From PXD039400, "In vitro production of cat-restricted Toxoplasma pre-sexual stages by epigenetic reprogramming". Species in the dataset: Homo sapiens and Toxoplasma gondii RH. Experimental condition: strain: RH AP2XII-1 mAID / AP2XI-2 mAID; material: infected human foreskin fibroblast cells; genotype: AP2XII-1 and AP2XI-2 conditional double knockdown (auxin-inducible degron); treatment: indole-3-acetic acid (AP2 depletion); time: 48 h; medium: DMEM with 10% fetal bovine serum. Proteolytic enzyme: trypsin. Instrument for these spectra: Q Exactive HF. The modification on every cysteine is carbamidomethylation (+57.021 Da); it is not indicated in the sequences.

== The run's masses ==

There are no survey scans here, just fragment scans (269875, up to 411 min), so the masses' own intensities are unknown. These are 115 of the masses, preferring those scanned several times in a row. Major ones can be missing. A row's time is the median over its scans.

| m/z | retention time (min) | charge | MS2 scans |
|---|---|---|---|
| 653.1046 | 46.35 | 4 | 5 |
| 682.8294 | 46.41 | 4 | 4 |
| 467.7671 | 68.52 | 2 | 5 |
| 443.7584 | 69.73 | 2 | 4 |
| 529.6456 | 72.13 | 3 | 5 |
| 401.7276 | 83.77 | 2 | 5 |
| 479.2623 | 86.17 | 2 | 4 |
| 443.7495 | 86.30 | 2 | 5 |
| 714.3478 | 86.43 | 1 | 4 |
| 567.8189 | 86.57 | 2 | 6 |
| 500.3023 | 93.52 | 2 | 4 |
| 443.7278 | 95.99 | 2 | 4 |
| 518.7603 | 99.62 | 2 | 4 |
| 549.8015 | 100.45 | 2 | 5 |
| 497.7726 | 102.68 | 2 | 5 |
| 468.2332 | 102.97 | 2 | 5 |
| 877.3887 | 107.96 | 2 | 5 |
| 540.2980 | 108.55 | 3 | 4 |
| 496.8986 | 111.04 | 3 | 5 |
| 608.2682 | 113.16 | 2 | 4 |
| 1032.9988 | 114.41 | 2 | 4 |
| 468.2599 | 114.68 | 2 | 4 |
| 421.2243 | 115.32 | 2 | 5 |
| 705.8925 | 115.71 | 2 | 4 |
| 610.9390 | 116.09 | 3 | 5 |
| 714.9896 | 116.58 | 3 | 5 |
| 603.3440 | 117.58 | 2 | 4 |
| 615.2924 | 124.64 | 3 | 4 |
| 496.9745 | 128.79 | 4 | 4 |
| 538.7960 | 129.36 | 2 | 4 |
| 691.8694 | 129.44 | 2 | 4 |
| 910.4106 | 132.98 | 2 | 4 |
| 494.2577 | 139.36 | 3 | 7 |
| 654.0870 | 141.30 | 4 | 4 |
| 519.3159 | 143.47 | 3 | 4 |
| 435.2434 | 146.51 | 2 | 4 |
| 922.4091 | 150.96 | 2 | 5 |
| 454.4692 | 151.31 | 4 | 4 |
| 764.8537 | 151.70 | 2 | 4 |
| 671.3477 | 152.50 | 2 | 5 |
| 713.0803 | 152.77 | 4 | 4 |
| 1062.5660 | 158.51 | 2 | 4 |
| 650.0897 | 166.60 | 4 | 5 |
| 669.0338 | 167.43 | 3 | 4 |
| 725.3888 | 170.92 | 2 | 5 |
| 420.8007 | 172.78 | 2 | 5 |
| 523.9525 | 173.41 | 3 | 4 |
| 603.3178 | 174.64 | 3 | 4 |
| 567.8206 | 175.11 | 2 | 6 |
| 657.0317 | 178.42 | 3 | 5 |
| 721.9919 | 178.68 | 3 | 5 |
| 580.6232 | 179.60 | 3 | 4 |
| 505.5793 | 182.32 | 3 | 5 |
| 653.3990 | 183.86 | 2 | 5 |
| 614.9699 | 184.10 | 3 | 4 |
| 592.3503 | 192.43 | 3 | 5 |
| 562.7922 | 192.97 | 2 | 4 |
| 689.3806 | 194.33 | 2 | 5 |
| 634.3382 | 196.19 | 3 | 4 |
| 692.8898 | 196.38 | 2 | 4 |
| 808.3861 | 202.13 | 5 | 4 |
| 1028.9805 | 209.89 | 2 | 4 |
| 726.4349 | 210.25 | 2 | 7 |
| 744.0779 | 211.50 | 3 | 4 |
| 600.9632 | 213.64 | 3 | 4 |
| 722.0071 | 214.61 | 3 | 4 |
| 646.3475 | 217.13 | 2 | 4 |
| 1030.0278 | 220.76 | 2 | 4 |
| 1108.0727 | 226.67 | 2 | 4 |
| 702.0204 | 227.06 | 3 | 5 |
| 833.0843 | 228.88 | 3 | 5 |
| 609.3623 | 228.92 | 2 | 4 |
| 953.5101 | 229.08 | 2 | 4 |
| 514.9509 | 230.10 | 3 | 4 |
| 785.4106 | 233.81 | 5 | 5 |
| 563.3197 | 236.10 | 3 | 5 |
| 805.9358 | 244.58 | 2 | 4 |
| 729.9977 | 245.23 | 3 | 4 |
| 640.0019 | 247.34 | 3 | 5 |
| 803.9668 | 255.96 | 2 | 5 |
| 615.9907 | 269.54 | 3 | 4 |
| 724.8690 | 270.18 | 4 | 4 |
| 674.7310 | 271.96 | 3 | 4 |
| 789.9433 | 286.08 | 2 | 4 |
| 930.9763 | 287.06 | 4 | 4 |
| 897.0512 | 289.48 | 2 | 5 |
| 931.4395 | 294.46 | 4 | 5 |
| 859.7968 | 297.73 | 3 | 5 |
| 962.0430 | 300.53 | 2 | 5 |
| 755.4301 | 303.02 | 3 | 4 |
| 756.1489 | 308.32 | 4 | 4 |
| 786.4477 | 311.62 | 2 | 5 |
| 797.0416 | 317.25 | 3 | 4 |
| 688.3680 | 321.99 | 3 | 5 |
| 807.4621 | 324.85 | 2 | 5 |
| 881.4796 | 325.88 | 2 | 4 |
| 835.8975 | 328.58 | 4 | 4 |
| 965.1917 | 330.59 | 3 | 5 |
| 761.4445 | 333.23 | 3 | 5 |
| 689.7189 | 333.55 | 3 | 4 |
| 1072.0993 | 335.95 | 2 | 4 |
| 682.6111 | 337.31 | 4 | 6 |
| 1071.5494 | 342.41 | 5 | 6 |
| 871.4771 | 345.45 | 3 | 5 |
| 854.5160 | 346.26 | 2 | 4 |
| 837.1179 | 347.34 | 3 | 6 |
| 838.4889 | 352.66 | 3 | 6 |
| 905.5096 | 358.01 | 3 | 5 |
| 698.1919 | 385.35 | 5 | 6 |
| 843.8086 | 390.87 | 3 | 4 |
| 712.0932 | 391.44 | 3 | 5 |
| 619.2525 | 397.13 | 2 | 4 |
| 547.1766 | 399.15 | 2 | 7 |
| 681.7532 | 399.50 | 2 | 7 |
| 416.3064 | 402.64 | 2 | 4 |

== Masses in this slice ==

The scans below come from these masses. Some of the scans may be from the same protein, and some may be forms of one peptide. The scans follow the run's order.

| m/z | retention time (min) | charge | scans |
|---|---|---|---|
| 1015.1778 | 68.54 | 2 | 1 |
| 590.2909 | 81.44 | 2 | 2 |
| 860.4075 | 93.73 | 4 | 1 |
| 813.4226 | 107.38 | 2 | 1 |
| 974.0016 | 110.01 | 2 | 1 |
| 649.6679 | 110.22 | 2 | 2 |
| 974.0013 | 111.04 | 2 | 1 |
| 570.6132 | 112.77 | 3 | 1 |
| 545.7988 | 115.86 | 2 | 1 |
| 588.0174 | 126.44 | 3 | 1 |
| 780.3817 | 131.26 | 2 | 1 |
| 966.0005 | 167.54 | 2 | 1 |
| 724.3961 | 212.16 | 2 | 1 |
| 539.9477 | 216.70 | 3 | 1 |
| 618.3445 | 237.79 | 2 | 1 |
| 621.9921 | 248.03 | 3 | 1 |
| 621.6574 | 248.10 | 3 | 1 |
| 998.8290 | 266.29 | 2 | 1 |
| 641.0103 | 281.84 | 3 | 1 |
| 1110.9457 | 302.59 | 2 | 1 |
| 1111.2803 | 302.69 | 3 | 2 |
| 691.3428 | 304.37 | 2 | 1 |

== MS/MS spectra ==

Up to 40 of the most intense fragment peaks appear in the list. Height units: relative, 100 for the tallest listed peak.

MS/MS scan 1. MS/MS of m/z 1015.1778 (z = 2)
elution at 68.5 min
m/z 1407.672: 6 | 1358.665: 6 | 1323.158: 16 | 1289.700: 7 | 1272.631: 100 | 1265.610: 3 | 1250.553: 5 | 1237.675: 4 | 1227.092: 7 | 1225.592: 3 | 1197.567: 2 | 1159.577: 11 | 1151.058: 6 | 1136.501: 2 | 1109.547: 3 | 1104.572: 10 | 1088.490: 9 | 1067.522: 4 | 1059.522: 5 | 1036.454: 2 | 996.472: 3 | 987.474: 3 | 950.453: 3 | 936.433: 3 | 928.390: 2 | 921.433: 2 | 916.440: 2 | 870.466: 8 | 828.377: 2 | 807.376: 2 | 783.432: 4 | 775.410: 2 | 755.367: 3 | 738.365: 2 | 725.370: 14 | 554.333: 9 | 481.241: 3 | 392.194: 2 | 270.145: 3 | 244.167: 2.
Sequences that fit: unknown

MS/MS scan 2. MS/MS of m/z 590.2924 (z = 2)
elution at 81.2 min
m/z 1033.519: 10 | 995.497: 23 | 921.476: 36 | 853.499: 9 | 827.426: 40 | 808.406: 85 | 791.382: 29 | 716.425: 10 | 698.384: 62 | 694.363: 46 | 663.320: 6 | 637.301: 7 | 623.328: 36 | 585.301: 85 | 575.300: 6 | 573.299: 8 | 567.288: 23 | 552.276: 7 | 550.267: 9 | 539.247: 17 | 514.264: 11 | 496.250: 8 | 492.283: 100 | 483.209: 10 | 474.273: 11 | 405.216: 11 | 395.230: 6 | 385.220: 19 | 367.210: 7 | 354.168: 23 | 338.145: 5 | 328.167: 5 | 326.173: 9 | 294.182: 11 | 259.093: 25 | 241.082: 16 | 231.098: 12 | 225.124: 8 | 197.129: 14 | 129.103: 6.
Sequences that fit: {"EEINAMPTFK": "secure, 99%"}
Protein: Thioredoxin (BN1205_013920, A0A0F7UN03, Toxoplasma gondii)
Explained peaks:
294.182,y2
395.230,y3
492.283,y4
623.328,y5
694.363,y6
808.406,y7
259.093,b2
129.103,y1-H2O
474.273,y4-H2O
791.382,y7-NH3
241.082,b2-H2O
354.168,b3-H2O
539.247,b5-H2O
231.098,a2

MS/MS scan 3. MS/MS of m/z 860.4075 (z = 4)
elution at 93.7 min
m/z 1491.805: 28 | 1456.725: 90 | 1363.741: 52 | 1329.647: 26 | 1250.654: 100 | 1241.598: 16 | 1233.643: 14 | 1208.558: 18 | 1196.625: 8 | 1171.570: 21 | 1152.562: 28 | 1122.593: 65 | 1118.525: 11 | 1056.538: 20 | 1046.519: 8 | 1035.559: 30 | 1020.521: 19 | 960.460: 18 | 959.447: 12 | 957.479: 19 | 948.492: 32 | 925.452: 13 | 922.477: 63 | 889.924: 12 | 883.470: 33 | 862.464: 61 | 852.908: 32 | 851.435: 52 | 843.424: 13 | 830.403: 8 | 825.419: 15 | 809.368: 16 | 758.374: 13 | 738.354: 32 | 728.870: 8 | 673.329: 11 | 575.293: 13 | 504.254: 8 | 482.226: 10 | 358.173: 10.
Sequences that fit: {"KAELQMEEPFGEEAAAEKEGDEHPLSPGEQR": "probable, 90%"}
Protein: WW domain binding protein 11 (BN1205_017990, B9PHY3, Toxoplasma gondii)
Explained peaks:
673.329,y6
883.470,y8
1020.521,y9
575.293,y10^2+
889.924,y16^2+
925.452,y17^2+
1118.525,y21^2+
830.403,b7
959.447,b8
Apparently also in the isolation window: TQQIQSLALYAGQSGR (2+, m/z 860.96): b3 358.173, y5 504.254, y7 738.354, y9 922.477, y10 1035.559, y11 1122.593, y12 1250.654, y13 1363.741, y14 1491.805

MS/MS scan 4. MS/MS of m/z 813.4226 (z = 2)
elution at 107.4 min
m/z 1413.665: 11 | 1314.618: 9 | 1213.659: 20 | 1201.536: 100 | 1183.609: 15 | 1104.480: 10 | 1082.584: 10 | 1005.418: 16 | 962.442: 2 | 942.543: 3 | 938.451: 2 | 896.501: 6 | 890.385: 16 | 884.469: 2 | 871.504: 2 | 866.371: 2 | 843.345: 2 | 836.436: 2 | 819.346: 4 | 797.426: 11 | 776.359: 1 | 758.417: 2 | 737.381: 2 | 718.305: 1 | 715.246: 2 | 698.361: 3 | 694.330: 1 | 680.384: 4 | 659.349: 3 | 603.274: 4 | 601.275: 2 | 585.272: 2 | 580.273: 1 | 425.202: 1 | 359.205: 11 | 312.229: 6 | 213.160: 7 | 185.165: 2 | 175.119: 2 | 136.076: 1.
Sequences that fit: {"LVVLPVDATDEDPSR": "secure, 99%"}
Protein: RAP domain-containing protein (TGRH88_010330, A0A7J6K9A0, Toxoplasma gondii)
Explained peaks:
175.119,y1
359.205,y3
603.274,y5
718.305,y6
819.346,y7
890.385,y8
1005.418,y9
1104.480,y10
1201.536,y11
601.275,y11^2+
1314.618,y12
213.160,b2
312.229,b3
185.165,a2

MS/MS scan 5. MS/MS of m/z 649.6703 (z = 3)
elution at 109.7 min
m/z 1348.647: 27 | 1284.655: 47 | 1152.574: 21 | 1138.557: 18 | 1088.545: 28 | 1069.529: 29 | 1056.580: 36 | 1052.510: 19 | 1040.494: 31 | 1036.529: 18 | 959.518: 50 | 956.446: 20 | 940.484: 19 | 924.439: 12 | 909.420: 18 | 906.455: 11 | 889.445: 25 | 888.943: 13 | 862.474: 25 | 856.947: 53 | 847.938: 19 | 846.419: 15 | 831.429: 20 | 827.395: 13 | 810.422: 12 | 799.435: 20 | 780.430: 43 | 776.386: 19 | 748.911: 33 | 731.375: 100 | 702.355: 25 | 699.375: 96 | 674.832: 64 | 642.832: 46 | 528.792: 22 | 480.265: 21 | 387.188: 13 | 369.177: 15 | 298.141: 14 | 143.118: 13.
Sequences that fit: {"AVDTVLGANAERVEEM[Oxidation]VK": "probable, 90%"}
Protein: Thioredoxin (BN1205_013920, A0A0F7UN03, Toxoplasma gondii)
Explained peaks:
906.455,y7
1348.647,y12
674.832,y12^2+
731.375,y13^2+
831.429,y15^2+
888.943,y16^2+
387.188,b4
889.445,y7-NH3
1088.545,y9-H2O
1284.655,y12-CH4SO
642.832,y12-CH4SO^2+
699.375,y13-CH4SO^2+
799.435,y15-CH4SO^2+
856.947,y16-CH4SO^2+
369.177,b4-H2O
143.118,a2

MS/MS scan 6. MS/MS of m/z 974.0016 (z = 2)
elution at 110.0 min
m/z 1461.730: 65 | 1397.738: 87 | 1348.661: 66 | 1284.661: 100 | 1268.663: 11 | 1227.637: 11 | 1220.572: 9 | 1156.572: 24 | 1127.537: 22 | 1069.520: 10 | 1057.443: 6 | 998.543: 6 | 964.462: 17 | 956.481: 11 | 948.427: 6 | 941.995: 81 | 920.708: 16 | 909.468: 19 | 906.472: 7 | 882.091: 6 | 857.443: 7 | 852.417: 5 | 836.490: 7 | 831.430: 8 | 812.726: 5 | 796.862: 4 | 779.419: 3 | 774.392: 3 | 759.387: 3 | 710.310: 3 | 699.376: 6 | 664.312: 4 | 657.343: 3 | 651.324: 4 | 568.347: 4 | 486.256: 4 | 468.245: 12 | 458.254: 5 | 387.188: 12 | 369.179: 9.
The same neutral mass as scan 5, at another charge and at about the same time. Shared peaks include that scan's b4, y7, y12 and y15^2+.
Sequences that fit: {"AVDTVLGANAERVEEM[Oxidation]VK": "probable, 90%"}
Protein: Thioredoxin (BN1205_013920, A0A0F7UN03, Toxoplasma gondii)
Explained peaks:
906.472,y7
1348.661,y12
1461.730,y13
831.430,y15^2+
387.188,b4
486.256,b5
1227.637,y11-CH4SO
1284.661,y12-CH4SO
1397.738,y13-CH4SO
369.179,b4-H2O
468.245,b5-H2O
941.995,prec-CH4SO^2+

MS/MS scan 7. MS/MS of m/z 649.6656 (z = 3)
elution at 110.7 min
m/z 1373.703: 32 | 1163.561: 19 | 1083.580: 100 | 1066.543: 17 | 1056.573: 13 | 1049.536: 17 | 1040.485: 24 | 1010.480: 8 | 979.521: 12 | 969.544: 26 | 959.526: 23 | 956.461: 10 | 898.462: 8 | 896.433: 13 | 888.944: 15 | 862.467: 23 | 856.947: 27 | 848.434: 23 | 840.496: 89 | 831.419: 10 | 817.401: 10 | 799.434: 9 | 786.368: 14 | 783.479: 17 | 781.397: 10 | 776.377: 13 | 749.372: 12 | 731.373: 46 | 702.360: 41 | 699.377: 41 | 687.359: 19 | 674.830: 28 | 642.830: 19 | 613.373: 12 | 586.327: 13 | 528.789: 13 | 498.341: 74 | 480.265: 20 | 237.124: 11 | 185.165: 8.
The same precursor as scan 5. The peaks in common include that scan's y12^2+, y13^2+, y15^2+ and y16^2+.
Sequences that fit: {"AVDTVLGANAERVEEM[Oxidation]VK": "uncertain, 60%", "something unlisted": "uncertain, 40%"}
Protein: Thioredoxin (BN1205_013920, A0A0F7UN03, Toxoplasma gondii), if the peptide is right
Explained peaks:
674.830,y12^2+
731.373,y13^2+
831.419,y15^2+
888.944,y16^2+
642.830,y12-CH4SO^2+
699.377,y13-CH4SO^2+
799.434,y15-CH4SO^2+
856.947,y16-CH4SO^2+

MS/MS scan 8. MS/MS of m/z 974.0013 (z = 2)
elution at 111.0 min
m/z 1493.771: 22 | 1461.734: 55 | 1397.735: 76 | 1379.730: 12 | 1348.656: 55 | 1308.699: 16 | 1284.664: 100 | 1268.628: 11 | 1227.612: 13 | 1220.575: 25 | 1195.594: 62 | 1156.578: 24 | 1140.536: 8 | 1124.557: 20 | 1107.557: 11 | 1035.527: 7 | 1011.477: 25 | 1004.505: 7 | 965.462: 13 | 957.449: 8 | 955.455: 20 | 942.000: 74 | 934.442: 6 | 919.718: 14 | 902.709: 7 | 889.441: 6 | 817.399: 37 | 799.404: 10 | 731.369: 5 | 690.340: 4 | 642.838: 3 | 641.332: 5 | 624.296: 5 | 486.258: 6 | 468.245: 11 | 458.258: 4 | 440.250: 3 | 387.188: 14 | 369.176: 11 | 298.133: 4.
Same precursor as scan 6. Recurring here: that scan's b4, b5, y12 and y13.
Sequences that fit: {"AVDTVLGANAERVEEM[Oxidation]VK": "probable, 90%"}
Protein: Thioredoxin (BN1205_013920, A0A0F7UN03, Toxoplasma gondii)
Explained peaks:
1035.527,y8
1220.575,y10
1348.656,y12
1461.734,y13
731.369,y13^2+
387.188,b4
486.258,b5
889.441,y7-NH3
1284.664,y12-CH4SO
1397.735,y13-CH4SO
369.176,b4-H2O
468.245,b5-H2O
458.258,a5
942.000,prec-CH4SO^2+

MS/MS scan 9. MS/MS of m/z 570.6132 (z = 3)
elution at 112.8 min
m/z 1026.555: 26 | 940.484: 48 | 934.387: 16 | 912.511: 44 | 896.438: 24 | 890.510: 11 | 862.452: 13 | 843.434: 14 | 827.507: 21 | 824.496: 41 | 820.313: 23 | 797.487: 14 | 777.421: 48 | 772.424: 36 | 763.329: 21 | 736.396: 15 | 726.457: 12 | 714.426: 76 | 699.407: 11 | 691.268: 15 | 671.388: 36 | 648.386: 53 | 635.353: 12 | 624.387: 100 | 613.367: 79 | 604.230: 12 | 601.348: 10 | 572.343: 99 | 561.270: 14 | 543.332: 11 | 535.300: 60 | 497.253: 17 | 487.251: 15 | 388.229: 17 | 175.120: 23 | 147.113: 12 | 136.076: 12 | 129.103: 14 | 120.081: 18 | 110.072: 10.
Sequences that fit: {"SDECKAEIELFVNR": "secure, 99%"}
Protein: Transmembrane 9 superfamily member 2 (TM9SF2, Q99805, Homo sapiens)
Explained peaks:
175.120,y1
388.229,y3
535.300,y4
648.386,y5
777.421,y6
890.510,y7
691.268,b6
820.313,b7
120.081,immonium F

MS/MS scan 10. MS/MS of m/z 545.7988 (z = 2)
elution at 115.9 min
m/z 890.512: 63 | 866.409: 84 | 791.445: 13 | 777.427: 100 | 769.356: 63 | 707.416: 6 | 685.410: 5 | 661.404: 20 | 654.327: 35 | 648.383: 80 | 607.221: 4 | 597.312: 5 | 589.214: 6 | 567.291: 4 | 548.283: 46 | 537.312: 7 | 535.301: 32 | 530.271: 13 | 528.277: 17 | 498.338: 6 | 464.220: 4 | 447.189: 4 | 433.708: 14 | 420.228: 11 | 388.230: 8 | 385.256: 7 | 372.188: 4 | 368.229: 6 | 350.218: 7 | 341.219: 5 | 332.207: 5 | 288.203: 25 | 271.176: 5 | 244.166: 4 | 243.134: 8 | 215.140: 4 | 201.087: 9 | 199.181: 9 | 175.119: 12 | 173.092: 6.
Against scan 9, the neutral mass is about 619.23 Da lighter. The peaks in common include that scan's y1, y3, y4, y5, y6 and y7.
Sequences that fit: {"AEIELFVNR": "secure, 99%"}
Protein: Transmembrane 9 superfamily member 2 (TM9SF2, Q99805, Homo sapiens)
Explained peaks:
175.119,y1
388.230,y3
535.301,y4
648.383,y5
777.427,y6
890.512,y7
201.087,b2
173.092,a2
215.140,int EI-CO
243.134,int EI
Apparently also in the isolation window: ILPDSFCLK (2+, m/z 546.79): y3 420.228, y5 654.327, y6 769.356, y7 866.409

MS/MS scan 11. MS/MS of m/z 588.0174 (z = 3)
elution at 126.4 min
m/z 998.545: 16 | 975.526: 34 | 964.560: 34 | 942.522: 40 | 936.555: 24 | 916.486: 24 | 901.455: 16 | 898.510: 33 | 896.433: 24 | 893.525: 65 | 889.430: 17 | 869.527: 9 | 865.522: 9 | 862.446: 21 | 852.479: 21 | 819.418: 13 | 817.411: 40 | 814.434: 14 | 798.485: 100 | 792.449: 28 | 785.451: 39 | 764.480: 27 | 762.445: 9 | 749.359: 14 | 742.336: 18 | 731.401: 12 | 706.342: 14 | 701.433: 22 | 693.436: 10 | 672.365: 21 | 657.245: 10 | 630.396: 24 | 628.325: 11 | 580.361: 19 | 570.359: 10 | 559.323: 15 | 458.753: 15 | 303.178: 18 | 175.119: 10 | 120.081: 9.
Sequences that fit: {"VRPQVLAEAPASAALLR": "secure, 99%"}
Protein: RAP domain-containing protein (TGRH88_010330, A0A7J6K9A0, Toxoplasma gondii)
Explained peaks:
175.119,y1
630.396,y6
701.433,y7
798.485,y8
869.527,y9
580.361,b5
693.436,b6
764.480,b7
893.525,b8
964.560,b9

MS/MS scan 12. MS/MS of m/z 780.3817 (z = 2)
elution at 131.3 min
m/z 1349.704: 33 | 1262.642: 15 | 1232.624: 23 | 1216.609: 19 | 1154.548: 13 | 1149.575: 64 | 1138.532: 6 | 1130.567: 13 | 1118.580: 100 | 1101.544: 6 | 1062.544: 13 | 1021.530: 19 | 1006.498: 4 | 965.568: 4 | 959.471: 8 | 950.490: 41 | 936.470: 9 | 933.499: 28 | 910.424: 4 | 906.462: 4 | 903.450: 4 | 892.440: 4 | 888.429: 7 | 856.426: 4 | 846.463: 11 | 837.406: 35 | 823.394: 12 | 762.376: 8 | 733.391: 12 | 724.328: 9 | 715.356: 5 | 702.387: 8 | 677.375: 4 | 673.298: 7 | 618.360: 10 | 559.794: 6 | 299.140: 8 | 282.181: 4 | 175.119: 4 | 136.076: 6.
Sequences that fit: {"YYNPALCNAGIFR as its M+1 isotope": "secure, 99%"}
Protein: WW domain binding protein 11 (BN1205_017990, B9PHY3, Toxoplasma gondii)
Explained peaks:
175.119,y1
677.375,y6
837.406,y7
950.490,y8
1021.530,y9
1118.580,y10
559.794,y10^2+
1232.624,y11
1101.544,y10-NH3
299.140,a2
282.181,int PAL
136.076,immonium Y

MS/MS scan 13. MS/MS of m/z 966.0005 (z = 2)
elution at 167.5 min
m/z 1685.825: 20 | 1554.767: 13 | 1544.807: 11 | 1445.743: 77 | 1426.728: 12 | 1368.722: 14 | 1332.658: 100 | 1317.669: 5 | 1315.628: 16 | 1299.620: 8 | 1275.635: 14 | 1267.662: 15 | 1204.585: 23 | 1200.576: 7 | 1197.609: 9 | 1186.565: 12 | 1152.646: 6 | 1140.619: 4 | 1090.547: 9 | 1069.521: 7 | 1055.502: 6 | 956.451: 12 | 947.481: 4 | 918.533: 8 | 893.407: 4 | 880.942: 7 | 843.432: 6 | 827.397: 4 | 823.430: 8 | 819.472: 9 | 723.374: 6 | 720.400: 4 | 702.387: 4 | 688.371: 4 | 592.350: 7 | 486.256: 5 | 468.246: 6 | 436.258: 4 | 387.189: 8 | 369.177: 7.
Relative to scan 8, this peptide measures about 16.00 Da lighter. Recurring here: scan 8's b4 and b5. Shifted by that mass, divided by the ion's charge: that scan's y10 to 1204.585, y12 to 1332.658, y13 to 1445.743, y13^2+ to 723.374.
Sequences that fit: {"AVDTVLGANAERVEEMVK": "secure, 99%"}
Protein: Thioredoxin (BN1205_013920, A0A0F7UN03, Toxoplasma gondii)
Explained peaks:
1090.547,y9
1204.585,y10
1275.635,y11
1332.658,y12
1445.743,y13
723.374,y13^2+
1544.807,y14
823.430,y15^2+
880.942,y16^2+
387.189,b4
486.256,b5
1197.609,b12
1554.767,b15
1685.825,b16
1315.628,y12-NH3
369.177,b4-H2O
468.246,b5-H2O
Apparently also in the isolation window: VTGGSYTDSFVVQGVAFAK (2+, m/z 966.99): y4 436.258, y7 720.400, y8 819.472, y11 1152.646, y12 1267.662, y13 1368.722

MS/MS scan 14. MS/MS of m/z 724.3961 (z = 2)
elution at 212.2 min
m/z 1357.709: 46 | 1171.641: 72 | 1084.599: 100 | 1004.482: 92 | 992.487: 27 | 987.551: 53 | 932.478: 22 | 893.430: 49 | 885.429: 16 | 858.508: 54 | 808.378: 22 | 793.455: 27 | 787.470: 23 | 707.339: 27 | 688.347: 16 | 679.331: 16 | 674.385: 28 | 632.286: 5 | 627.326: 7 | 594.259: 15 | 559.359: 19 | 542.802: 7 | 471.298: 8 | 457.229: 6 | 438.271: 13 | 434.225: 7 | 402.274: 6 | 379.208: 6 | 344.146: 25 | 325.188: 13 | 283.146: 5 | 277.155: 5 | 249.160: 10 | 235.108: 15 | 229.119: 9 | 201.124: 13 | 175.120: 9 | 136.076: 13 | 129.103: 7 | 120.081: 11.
Sequences that fit: {"LYSPEAIDALLSR": "secure, 99%"}
Protein: RAP domain-containing protein (TGRH88_010330, A0A7J6K9A0, Toxoplasma gondii)
Explained peaks:
175.120,y1
559.359,y5
674.385,y6
787.470,y7
858.508,y8
987.551,y9
1084.599,y10
542.802,y10^2+
1171.641,y11
277.155,b2
471.298,y4-NH3
249.160,a2
201.124,int LS
136.076,immonium Y
Apparently also in the isolation window: DLDLVWLCGTEK (2+, m/z 724.86): b2 229.119, b3 344.146, y4 434.225, b4 457.229, y5 594.259, y6 707.339, y8 992.487

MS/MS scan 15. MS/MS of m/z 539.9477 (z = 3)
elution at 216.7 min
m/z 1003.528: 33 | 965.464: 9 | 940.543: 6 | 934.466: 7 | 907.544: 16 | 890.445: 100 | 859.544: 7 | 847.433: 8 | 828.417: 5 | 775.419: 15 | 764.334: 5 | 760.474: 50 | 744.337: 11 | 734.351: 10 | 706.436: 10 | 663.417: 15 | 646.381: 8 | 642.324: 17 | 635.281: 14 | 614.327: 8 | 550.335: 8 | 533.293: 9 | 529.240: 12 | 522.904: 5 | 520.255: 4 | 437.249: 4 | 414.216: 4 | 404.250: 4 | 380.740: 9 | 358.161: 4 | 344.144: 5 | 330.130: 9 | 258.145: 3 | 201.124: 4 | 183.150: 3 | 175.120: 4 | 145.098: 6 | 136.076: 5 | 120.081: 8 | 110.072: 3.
Sequences that fit: {"TAVDDLIDEIEKEK": "probable, 90%"}
Protein: Putative transmembrane protein (BN1205_054690, B6KTN9, Toxoplasma gondii)
Explained peaks:
404.250,y3
533.293,y4
646.381,y5
775.419,y6
890.445,y7
1003.528,y8
258.145,y2-H2O
145.098,a2
330.130,int VDD
344.144,int DDL
358.161,int IDE

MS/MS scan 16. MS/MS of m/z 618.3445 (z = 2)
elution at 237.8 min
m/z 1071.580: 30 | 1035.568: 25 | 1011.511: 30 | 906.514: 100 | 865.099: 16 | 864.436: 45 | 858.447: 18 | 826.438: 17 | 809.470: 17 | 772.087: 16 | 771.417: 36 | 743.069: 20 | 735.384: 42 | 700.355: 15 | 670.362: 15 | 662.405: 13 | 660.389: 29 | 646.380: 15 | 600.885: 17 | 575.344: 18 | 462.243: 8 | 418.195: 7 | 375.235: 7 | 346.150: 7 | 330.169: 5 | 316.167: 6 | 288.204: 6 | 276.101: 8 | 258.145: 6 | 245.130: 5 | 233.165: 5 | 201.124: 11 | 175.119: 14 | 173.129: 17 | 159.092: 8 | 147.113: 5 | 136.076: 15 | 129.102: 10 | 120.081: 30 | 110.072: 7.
Sequences that fit: {"TVEPFNLFLR": "secure, 99%"}
Protein: Uncharacterized protein (BN1205_065150, A0A0F7V5W1, Toxoplasma gondii)
Explained peaks:
175.119,y1
288.204,y2
662.405,y5
809.470,y6
906.514,y7
1035.568,y8
201.124,b2
330.169,b3
173.129,a2
120.081,immonium F

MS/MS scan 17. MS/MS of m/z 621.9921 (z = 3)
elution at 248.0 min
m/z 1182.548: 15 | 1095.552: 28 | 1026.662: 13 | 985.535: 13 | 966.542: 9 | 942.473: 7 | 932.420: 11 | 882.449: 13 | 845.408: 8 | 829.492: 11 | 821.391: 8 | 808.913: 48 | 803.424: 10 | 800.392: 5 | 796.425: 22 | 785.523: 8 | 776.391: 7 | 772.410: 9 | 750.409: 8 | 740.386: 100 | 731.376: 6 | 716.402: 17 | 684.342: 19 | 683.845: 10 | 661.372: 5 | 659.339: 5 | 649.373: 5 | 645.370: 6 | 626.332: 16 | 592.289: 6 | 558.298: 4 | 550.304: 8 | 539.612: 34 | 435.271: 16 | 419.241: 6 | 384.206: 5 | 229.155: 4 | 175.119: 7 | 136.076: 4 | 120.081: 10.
Sequences that fit: {"VFHLDRPSDFVDLFR as its M+1 isotope": "secure, 99%"}
Protein: Sec1 family protein (BN1205_090560, B6KFG2, Toxoplasma gondii)
Explained peaks:
175.119,y1
435.271,y3
550.304,y4
649.373,y5
796.425,y6
1095.552,y9
626.332,y10^2+
683.845,y11^2+
740.386,y12^2+
808.913,y13^2+
539.612,y13^3+
882.449,y14^2+
384.206,b3
731.376,y12-H2O^2+
800.392,y13-NH3^2+
750.409,b6-H2O
120.081,immonium F
684.342,y11^2+ 13C

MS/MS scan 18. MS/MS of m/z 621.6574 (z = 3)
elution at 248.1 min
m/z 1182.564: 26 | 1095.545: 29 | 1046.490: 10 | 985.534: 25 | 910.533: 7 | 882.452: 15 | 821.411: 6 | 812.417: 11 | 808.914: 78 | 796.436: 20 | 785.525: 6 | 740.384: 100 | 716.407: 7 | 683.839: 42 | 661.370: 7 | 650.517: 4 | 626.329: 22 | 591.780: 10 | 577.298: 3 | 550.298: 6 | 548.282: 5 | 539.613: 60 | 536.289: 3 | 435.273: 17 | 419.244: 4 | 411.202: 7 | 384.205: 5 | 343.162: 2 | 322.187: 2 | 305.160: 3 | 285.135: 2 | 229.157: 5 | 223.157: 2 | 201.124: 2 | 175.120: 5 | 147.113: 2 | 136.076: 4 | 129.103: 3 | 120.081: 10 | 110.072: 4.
Sequences that fit: {"VFHLDRPSDFVDLFR": "secure, 99%"}
Protein: Sec1 family protein (BN1205_090560, B6KFG2, Toxoplasma gondii)
Explained peaks:
175.120,y1
322.187,y2
435.273,y3
550.298,y4
796.436,y6
1095.545,y9
548.282,y9^2+
626.329,y10^2+
683.839,y11^2+
740.384,y12^2+
808.914,y13^2+
539.613,y13^3+
882.452,y14^2+
384.205,b3
305.160,y2-NH3
285.135,int FH
110.072,immonium H
120.081,immonium F

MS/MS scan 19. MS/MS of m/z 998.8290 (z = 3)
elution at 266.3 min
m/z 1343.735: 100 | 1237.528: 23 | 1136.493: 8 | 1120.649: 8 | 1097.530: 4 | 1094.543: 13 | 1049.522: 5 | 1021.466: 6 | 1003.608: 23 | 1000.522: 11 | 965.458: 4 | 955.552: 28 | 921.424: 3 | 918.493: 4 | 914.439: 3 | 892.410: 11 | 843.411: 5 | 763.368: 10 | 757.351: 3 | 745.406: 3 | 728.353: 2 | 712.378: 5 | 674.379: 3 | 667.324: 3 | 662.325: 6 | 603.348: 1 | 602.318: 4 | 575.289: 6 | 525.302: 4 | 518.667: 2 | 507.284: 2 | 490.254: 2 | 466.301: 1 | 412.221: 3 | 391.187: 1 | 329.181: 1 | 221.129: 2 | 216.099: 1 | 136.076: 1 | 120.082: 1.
Sequences that fit: {"LLSLLAHPFQFANASFTDEETSGGGAASR": "probable, 90%"}
Protein: RAP domain-containing protein (TGRH88_010330, A0A7J6K9A0, Toxoplasma gondii)
Explained peaks:
575.289,y7
662.325,y8
763.368,y9
892.410,y10
1021.466,y11
1136.493,y12
1237.528,y13
1120.649,b10
120.082,immonium F

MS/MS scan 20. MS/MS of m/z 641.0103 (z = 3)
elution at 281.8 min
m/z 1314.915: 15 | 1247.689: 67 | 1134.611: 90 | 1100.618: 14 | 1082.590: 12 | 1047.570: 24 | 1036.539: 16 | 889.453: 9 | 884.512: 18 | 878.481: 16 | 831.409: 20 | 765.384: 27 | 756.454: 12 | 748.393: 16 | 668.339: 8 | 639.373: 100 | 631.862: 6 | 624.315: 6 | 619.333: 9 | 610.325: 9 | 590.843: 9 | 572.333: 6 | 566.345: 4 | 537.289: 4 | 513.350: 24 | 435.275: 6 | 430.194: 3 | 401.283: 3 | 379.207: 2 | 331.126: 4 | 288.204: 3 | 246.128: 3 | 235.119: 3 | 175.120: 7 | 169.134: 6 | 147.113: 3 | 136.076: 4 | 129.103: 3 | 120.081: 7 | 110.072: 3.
Sequences that fit: {"LMTDNVLSYQLAHFLR": "probable, 90%"}
Protein: RAP domain-containing protein (TGRH88_010330, A0A7J6K9A0, Toxoplasma gondii)
Explained peaks:
175.120,y1
288.204,y2
435.275,y3
572.333,y4
756.454,y6
884.512,y7
1047.570,y8
1134.611,y9
1247.689,y10
331.126,int TDN
430.194,int TDNV
110.072,immonium H
120.081,immonium F
136.076,immonium Y

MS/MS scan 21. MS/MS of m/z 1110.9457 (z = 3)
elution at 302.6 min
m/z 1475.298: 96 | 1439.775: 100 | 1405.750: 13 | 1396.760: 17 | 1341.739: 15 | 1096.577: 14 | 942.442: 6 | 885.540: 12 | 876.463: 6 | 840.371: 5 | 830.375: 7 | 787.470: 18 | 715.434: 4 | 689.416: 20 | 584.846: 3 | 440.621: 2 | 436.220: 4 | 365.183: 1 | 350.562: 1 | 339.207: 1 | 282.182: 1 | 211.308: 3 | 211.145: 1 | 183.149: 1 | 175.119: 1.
Sequences that fit: {"GNPLASGSYNVLSEATPVPVPLPTSLLVRPER": "uncertain, 60%", "something unlisted": "uncertain, 40%"}
Protein: Rhoptry kinase family protein ROP20 (TGRH88_071740, A0A7J6K356, Toxoplasma gondii), if the peptide is right
Explained peaks:
175.119,y1
689.416,y12^2+
787.470,y14^2+
885.540,y16^2+
1439.775,y27^2+
1475.298,y28^2+
365.183,b4-NH3
436.220,b5-NH3
830.375,b9-NH3
183.149,int PL-CO
211.145,int PL
282.182,int PLA

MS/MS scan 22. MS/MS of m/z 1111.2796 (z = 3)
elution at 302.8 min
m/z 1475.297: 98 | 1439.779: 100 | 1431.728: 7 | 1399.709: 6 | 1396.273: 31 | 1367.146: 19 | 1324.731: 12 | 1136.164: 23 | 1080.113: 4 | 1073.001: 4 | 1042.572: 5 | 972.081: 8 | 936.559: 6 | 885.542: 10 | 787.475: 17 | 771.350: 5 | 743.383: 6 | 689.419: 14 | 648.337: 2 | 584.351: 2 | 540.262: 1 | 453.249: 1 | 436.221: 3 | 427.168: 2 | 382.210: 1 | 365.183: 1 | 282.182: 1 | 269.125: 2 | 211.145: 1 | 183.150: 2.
Sequences that fit: {"GNPLASGSYNVLSEATPVPVPLPTSLLVRPER as its M+1 isotope": "probable, 90%"}
Protein: Rhoptry kinase family protein ROP20 (TGRH88_071740, A0A7J6K356, Toxoplasma gondii)
Explained peaks:
584.351,y10^2+
689.419,y12^2+
787.475,y14^2+
885.542,y16^2+
1136.164,y21^2+
1396.273,y26^2+
1439.779,y27^2+
1475.297,y28^2+
269.125,b3
382.210,b4
453.249,b5
365.183,b4-NH3
436.221,b5-NH3
183.150,int PL-CO
211.145,int PL
282.182,int PLA

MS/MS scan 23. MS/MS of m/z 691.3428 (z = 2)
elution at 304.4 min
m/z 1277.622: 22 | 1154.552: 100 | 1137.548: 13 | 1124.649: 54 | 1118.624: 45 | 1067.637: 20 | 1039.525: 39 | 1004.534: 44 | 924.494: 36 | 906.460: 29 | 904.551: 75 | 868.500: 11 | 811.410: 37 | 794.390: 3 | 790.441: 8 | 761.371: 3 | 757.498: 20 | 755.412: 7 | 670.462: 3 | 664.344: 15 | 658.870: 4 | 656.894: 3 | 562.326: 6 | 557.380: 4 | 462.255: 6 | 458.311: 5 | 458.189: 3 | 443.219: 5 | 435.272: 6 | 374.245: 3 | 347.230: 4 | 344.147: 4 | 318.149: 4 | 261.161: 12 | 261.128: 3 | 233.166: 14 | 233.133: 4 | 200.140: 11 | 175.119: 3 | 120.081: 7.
Sequences that fit: {"NLDDLFNDFLR": "secure, 99%"}
Protein: WW domain binding protein 11 (BN1205_017990, B9PHY3, Toxoplasma gondii)
Explained peaks:
175.119,y1
435.272,y3
664.344,y5
811.410,y6
924.494,y7
1039.525,y8
1154.552,y9
458.189,b4
794.390,y6-NH3
200.140,a2
344.147,int LDD
120.081,immonium F

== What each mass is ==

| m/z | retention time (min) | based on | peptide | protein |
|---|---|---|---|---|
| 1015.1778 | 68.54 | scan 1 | unlabelled | - |
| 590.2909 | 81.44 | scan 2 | EEINAMPTFK | Thioredoxin (A0A0F7UN03) |
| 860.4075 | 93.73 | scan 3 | KAELQMEEPFGEEAAAEKEGDEHPLSPGEQR | WW domain binding protein 11 (B9PHY3) |
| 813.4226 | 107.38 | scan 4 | LVVLPVDATDEDPSR | RAP domain-containing protein (A0A7J6K9A0) |
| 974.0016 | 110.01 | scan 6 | AVDTVLGANAERVEEM[Oxidation]VK | Thioredoxin (A0A0F7UN03) |
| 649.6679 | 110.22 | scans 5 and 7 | AVDTVLGANAERVEEM[Oxidation]VK | Thioredoxin (A0A0F7UN03) |
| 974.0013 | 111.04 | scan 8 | AVDTVLGANAERVEEM[Oxidation]VK | Thioredoxin (A0A0F7UN03) |
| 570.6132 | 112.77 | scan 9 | SDECKAEIELFVNR | TM9SF2 |
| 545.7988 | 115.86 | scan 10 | AEIELFVNR | TM9SF2 |
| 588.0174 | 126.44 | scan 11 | VRPQVLAEAPASAALLR | RAP domain-containing protein (A0A7J6K9A0) |
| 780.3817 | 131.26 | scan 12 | YYNPALCNAGIFR as its M+1 isotope | WW domain binding protein 11 (B9PHY3) |
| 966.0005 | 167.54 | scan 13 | AVDTVLGANAERVEEMVK | Thioredoxin (A0A0F7UN03) |
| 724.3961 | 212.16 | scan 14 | LYSPEAIDALLSR | RAP domain-containing protein (A0A7J6K9A0) |
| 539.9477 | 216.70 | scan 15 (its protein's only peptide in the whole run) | TAVDDLIDEIEKEK | Putative transmembrane protein (B6KTN9) (rests on one peptide) |
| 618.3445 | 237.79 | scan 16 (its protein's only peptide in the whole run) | TVEPFNLFLR | Uncharacterized protein (A0A0F7V5W1) (rests on one peptide) |
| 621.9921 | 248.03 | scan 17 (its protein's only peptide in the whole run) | VFHLDRPSDFVDLFR as its M+1 isotope | Sec1 family protein (B6KFG2) (rests on one peptide) |
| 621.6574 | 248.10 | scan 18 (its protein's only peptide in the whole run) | VFHLDRPSDFVDLFR | Sec1 family protein (B6KFG2) (rests on one peptide) |
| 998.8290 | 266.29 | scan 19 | LLSLLAHPFQFANASFTDEETSGGGAASR | RAP domain-containing protein (A0A7J6K9A0) |
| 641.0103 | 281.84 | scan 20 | LMTDNVLSYQLAHFLR | RAP domain-containing protein (A0A7J6K9A0) |
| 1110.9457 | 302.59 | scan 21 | GNPLASGSYNVLSEATPVPVPLPTSLLVRPER (uncertain) | Rhoptry kinase family protein ROP20 (A0A7J6K356), if the peptide is right |
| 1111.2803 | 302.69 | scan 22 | GNPLASGSYNVLSEATPVPVPLPTSLLVRPER as its M+1 isotope | Rhoptry kinase family protein ROP20 (A0A7J6K356) |
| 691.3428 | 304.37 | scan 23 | NLDDLFNDFLR | WW domain binding protein 11 (B9PHY3) |

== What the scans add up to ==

- Scans 2, 5, 6, 8 and 13: 2 peptides of Thioredoxin (BN1205_013920, A0A0F7UN03, Toxoplasma gondii). These scans cover residues 70-79 and 86-103 of its 106 residues. Scan 7 may belong here too.
- Scans 3, 12 and 23: 3 peptides of WW domain binding protein 11 (BN1205_017990, B9PHY3, Toxoplasma gondii). These scans cover residues 98-128, 165-177 and 546-556 of its 561 residues.
- Scans 4, 11, 14, 19 and 20: 5 peptides of RAP domain-containing protein (TGRH88_010330, A0A7J6K9A0, Toxoplasma gondii). These scans cover residues 313-329, 404-432, 565-577, 688-703 and 728-742 of its 842 residues.
- Scans 9 and 10: 2 peptides of Transmembrane 9 superfamily member 2 (TM9SF2, Q99805, Homo sapiens). These scans cover residues 53-66 of its 663 residues.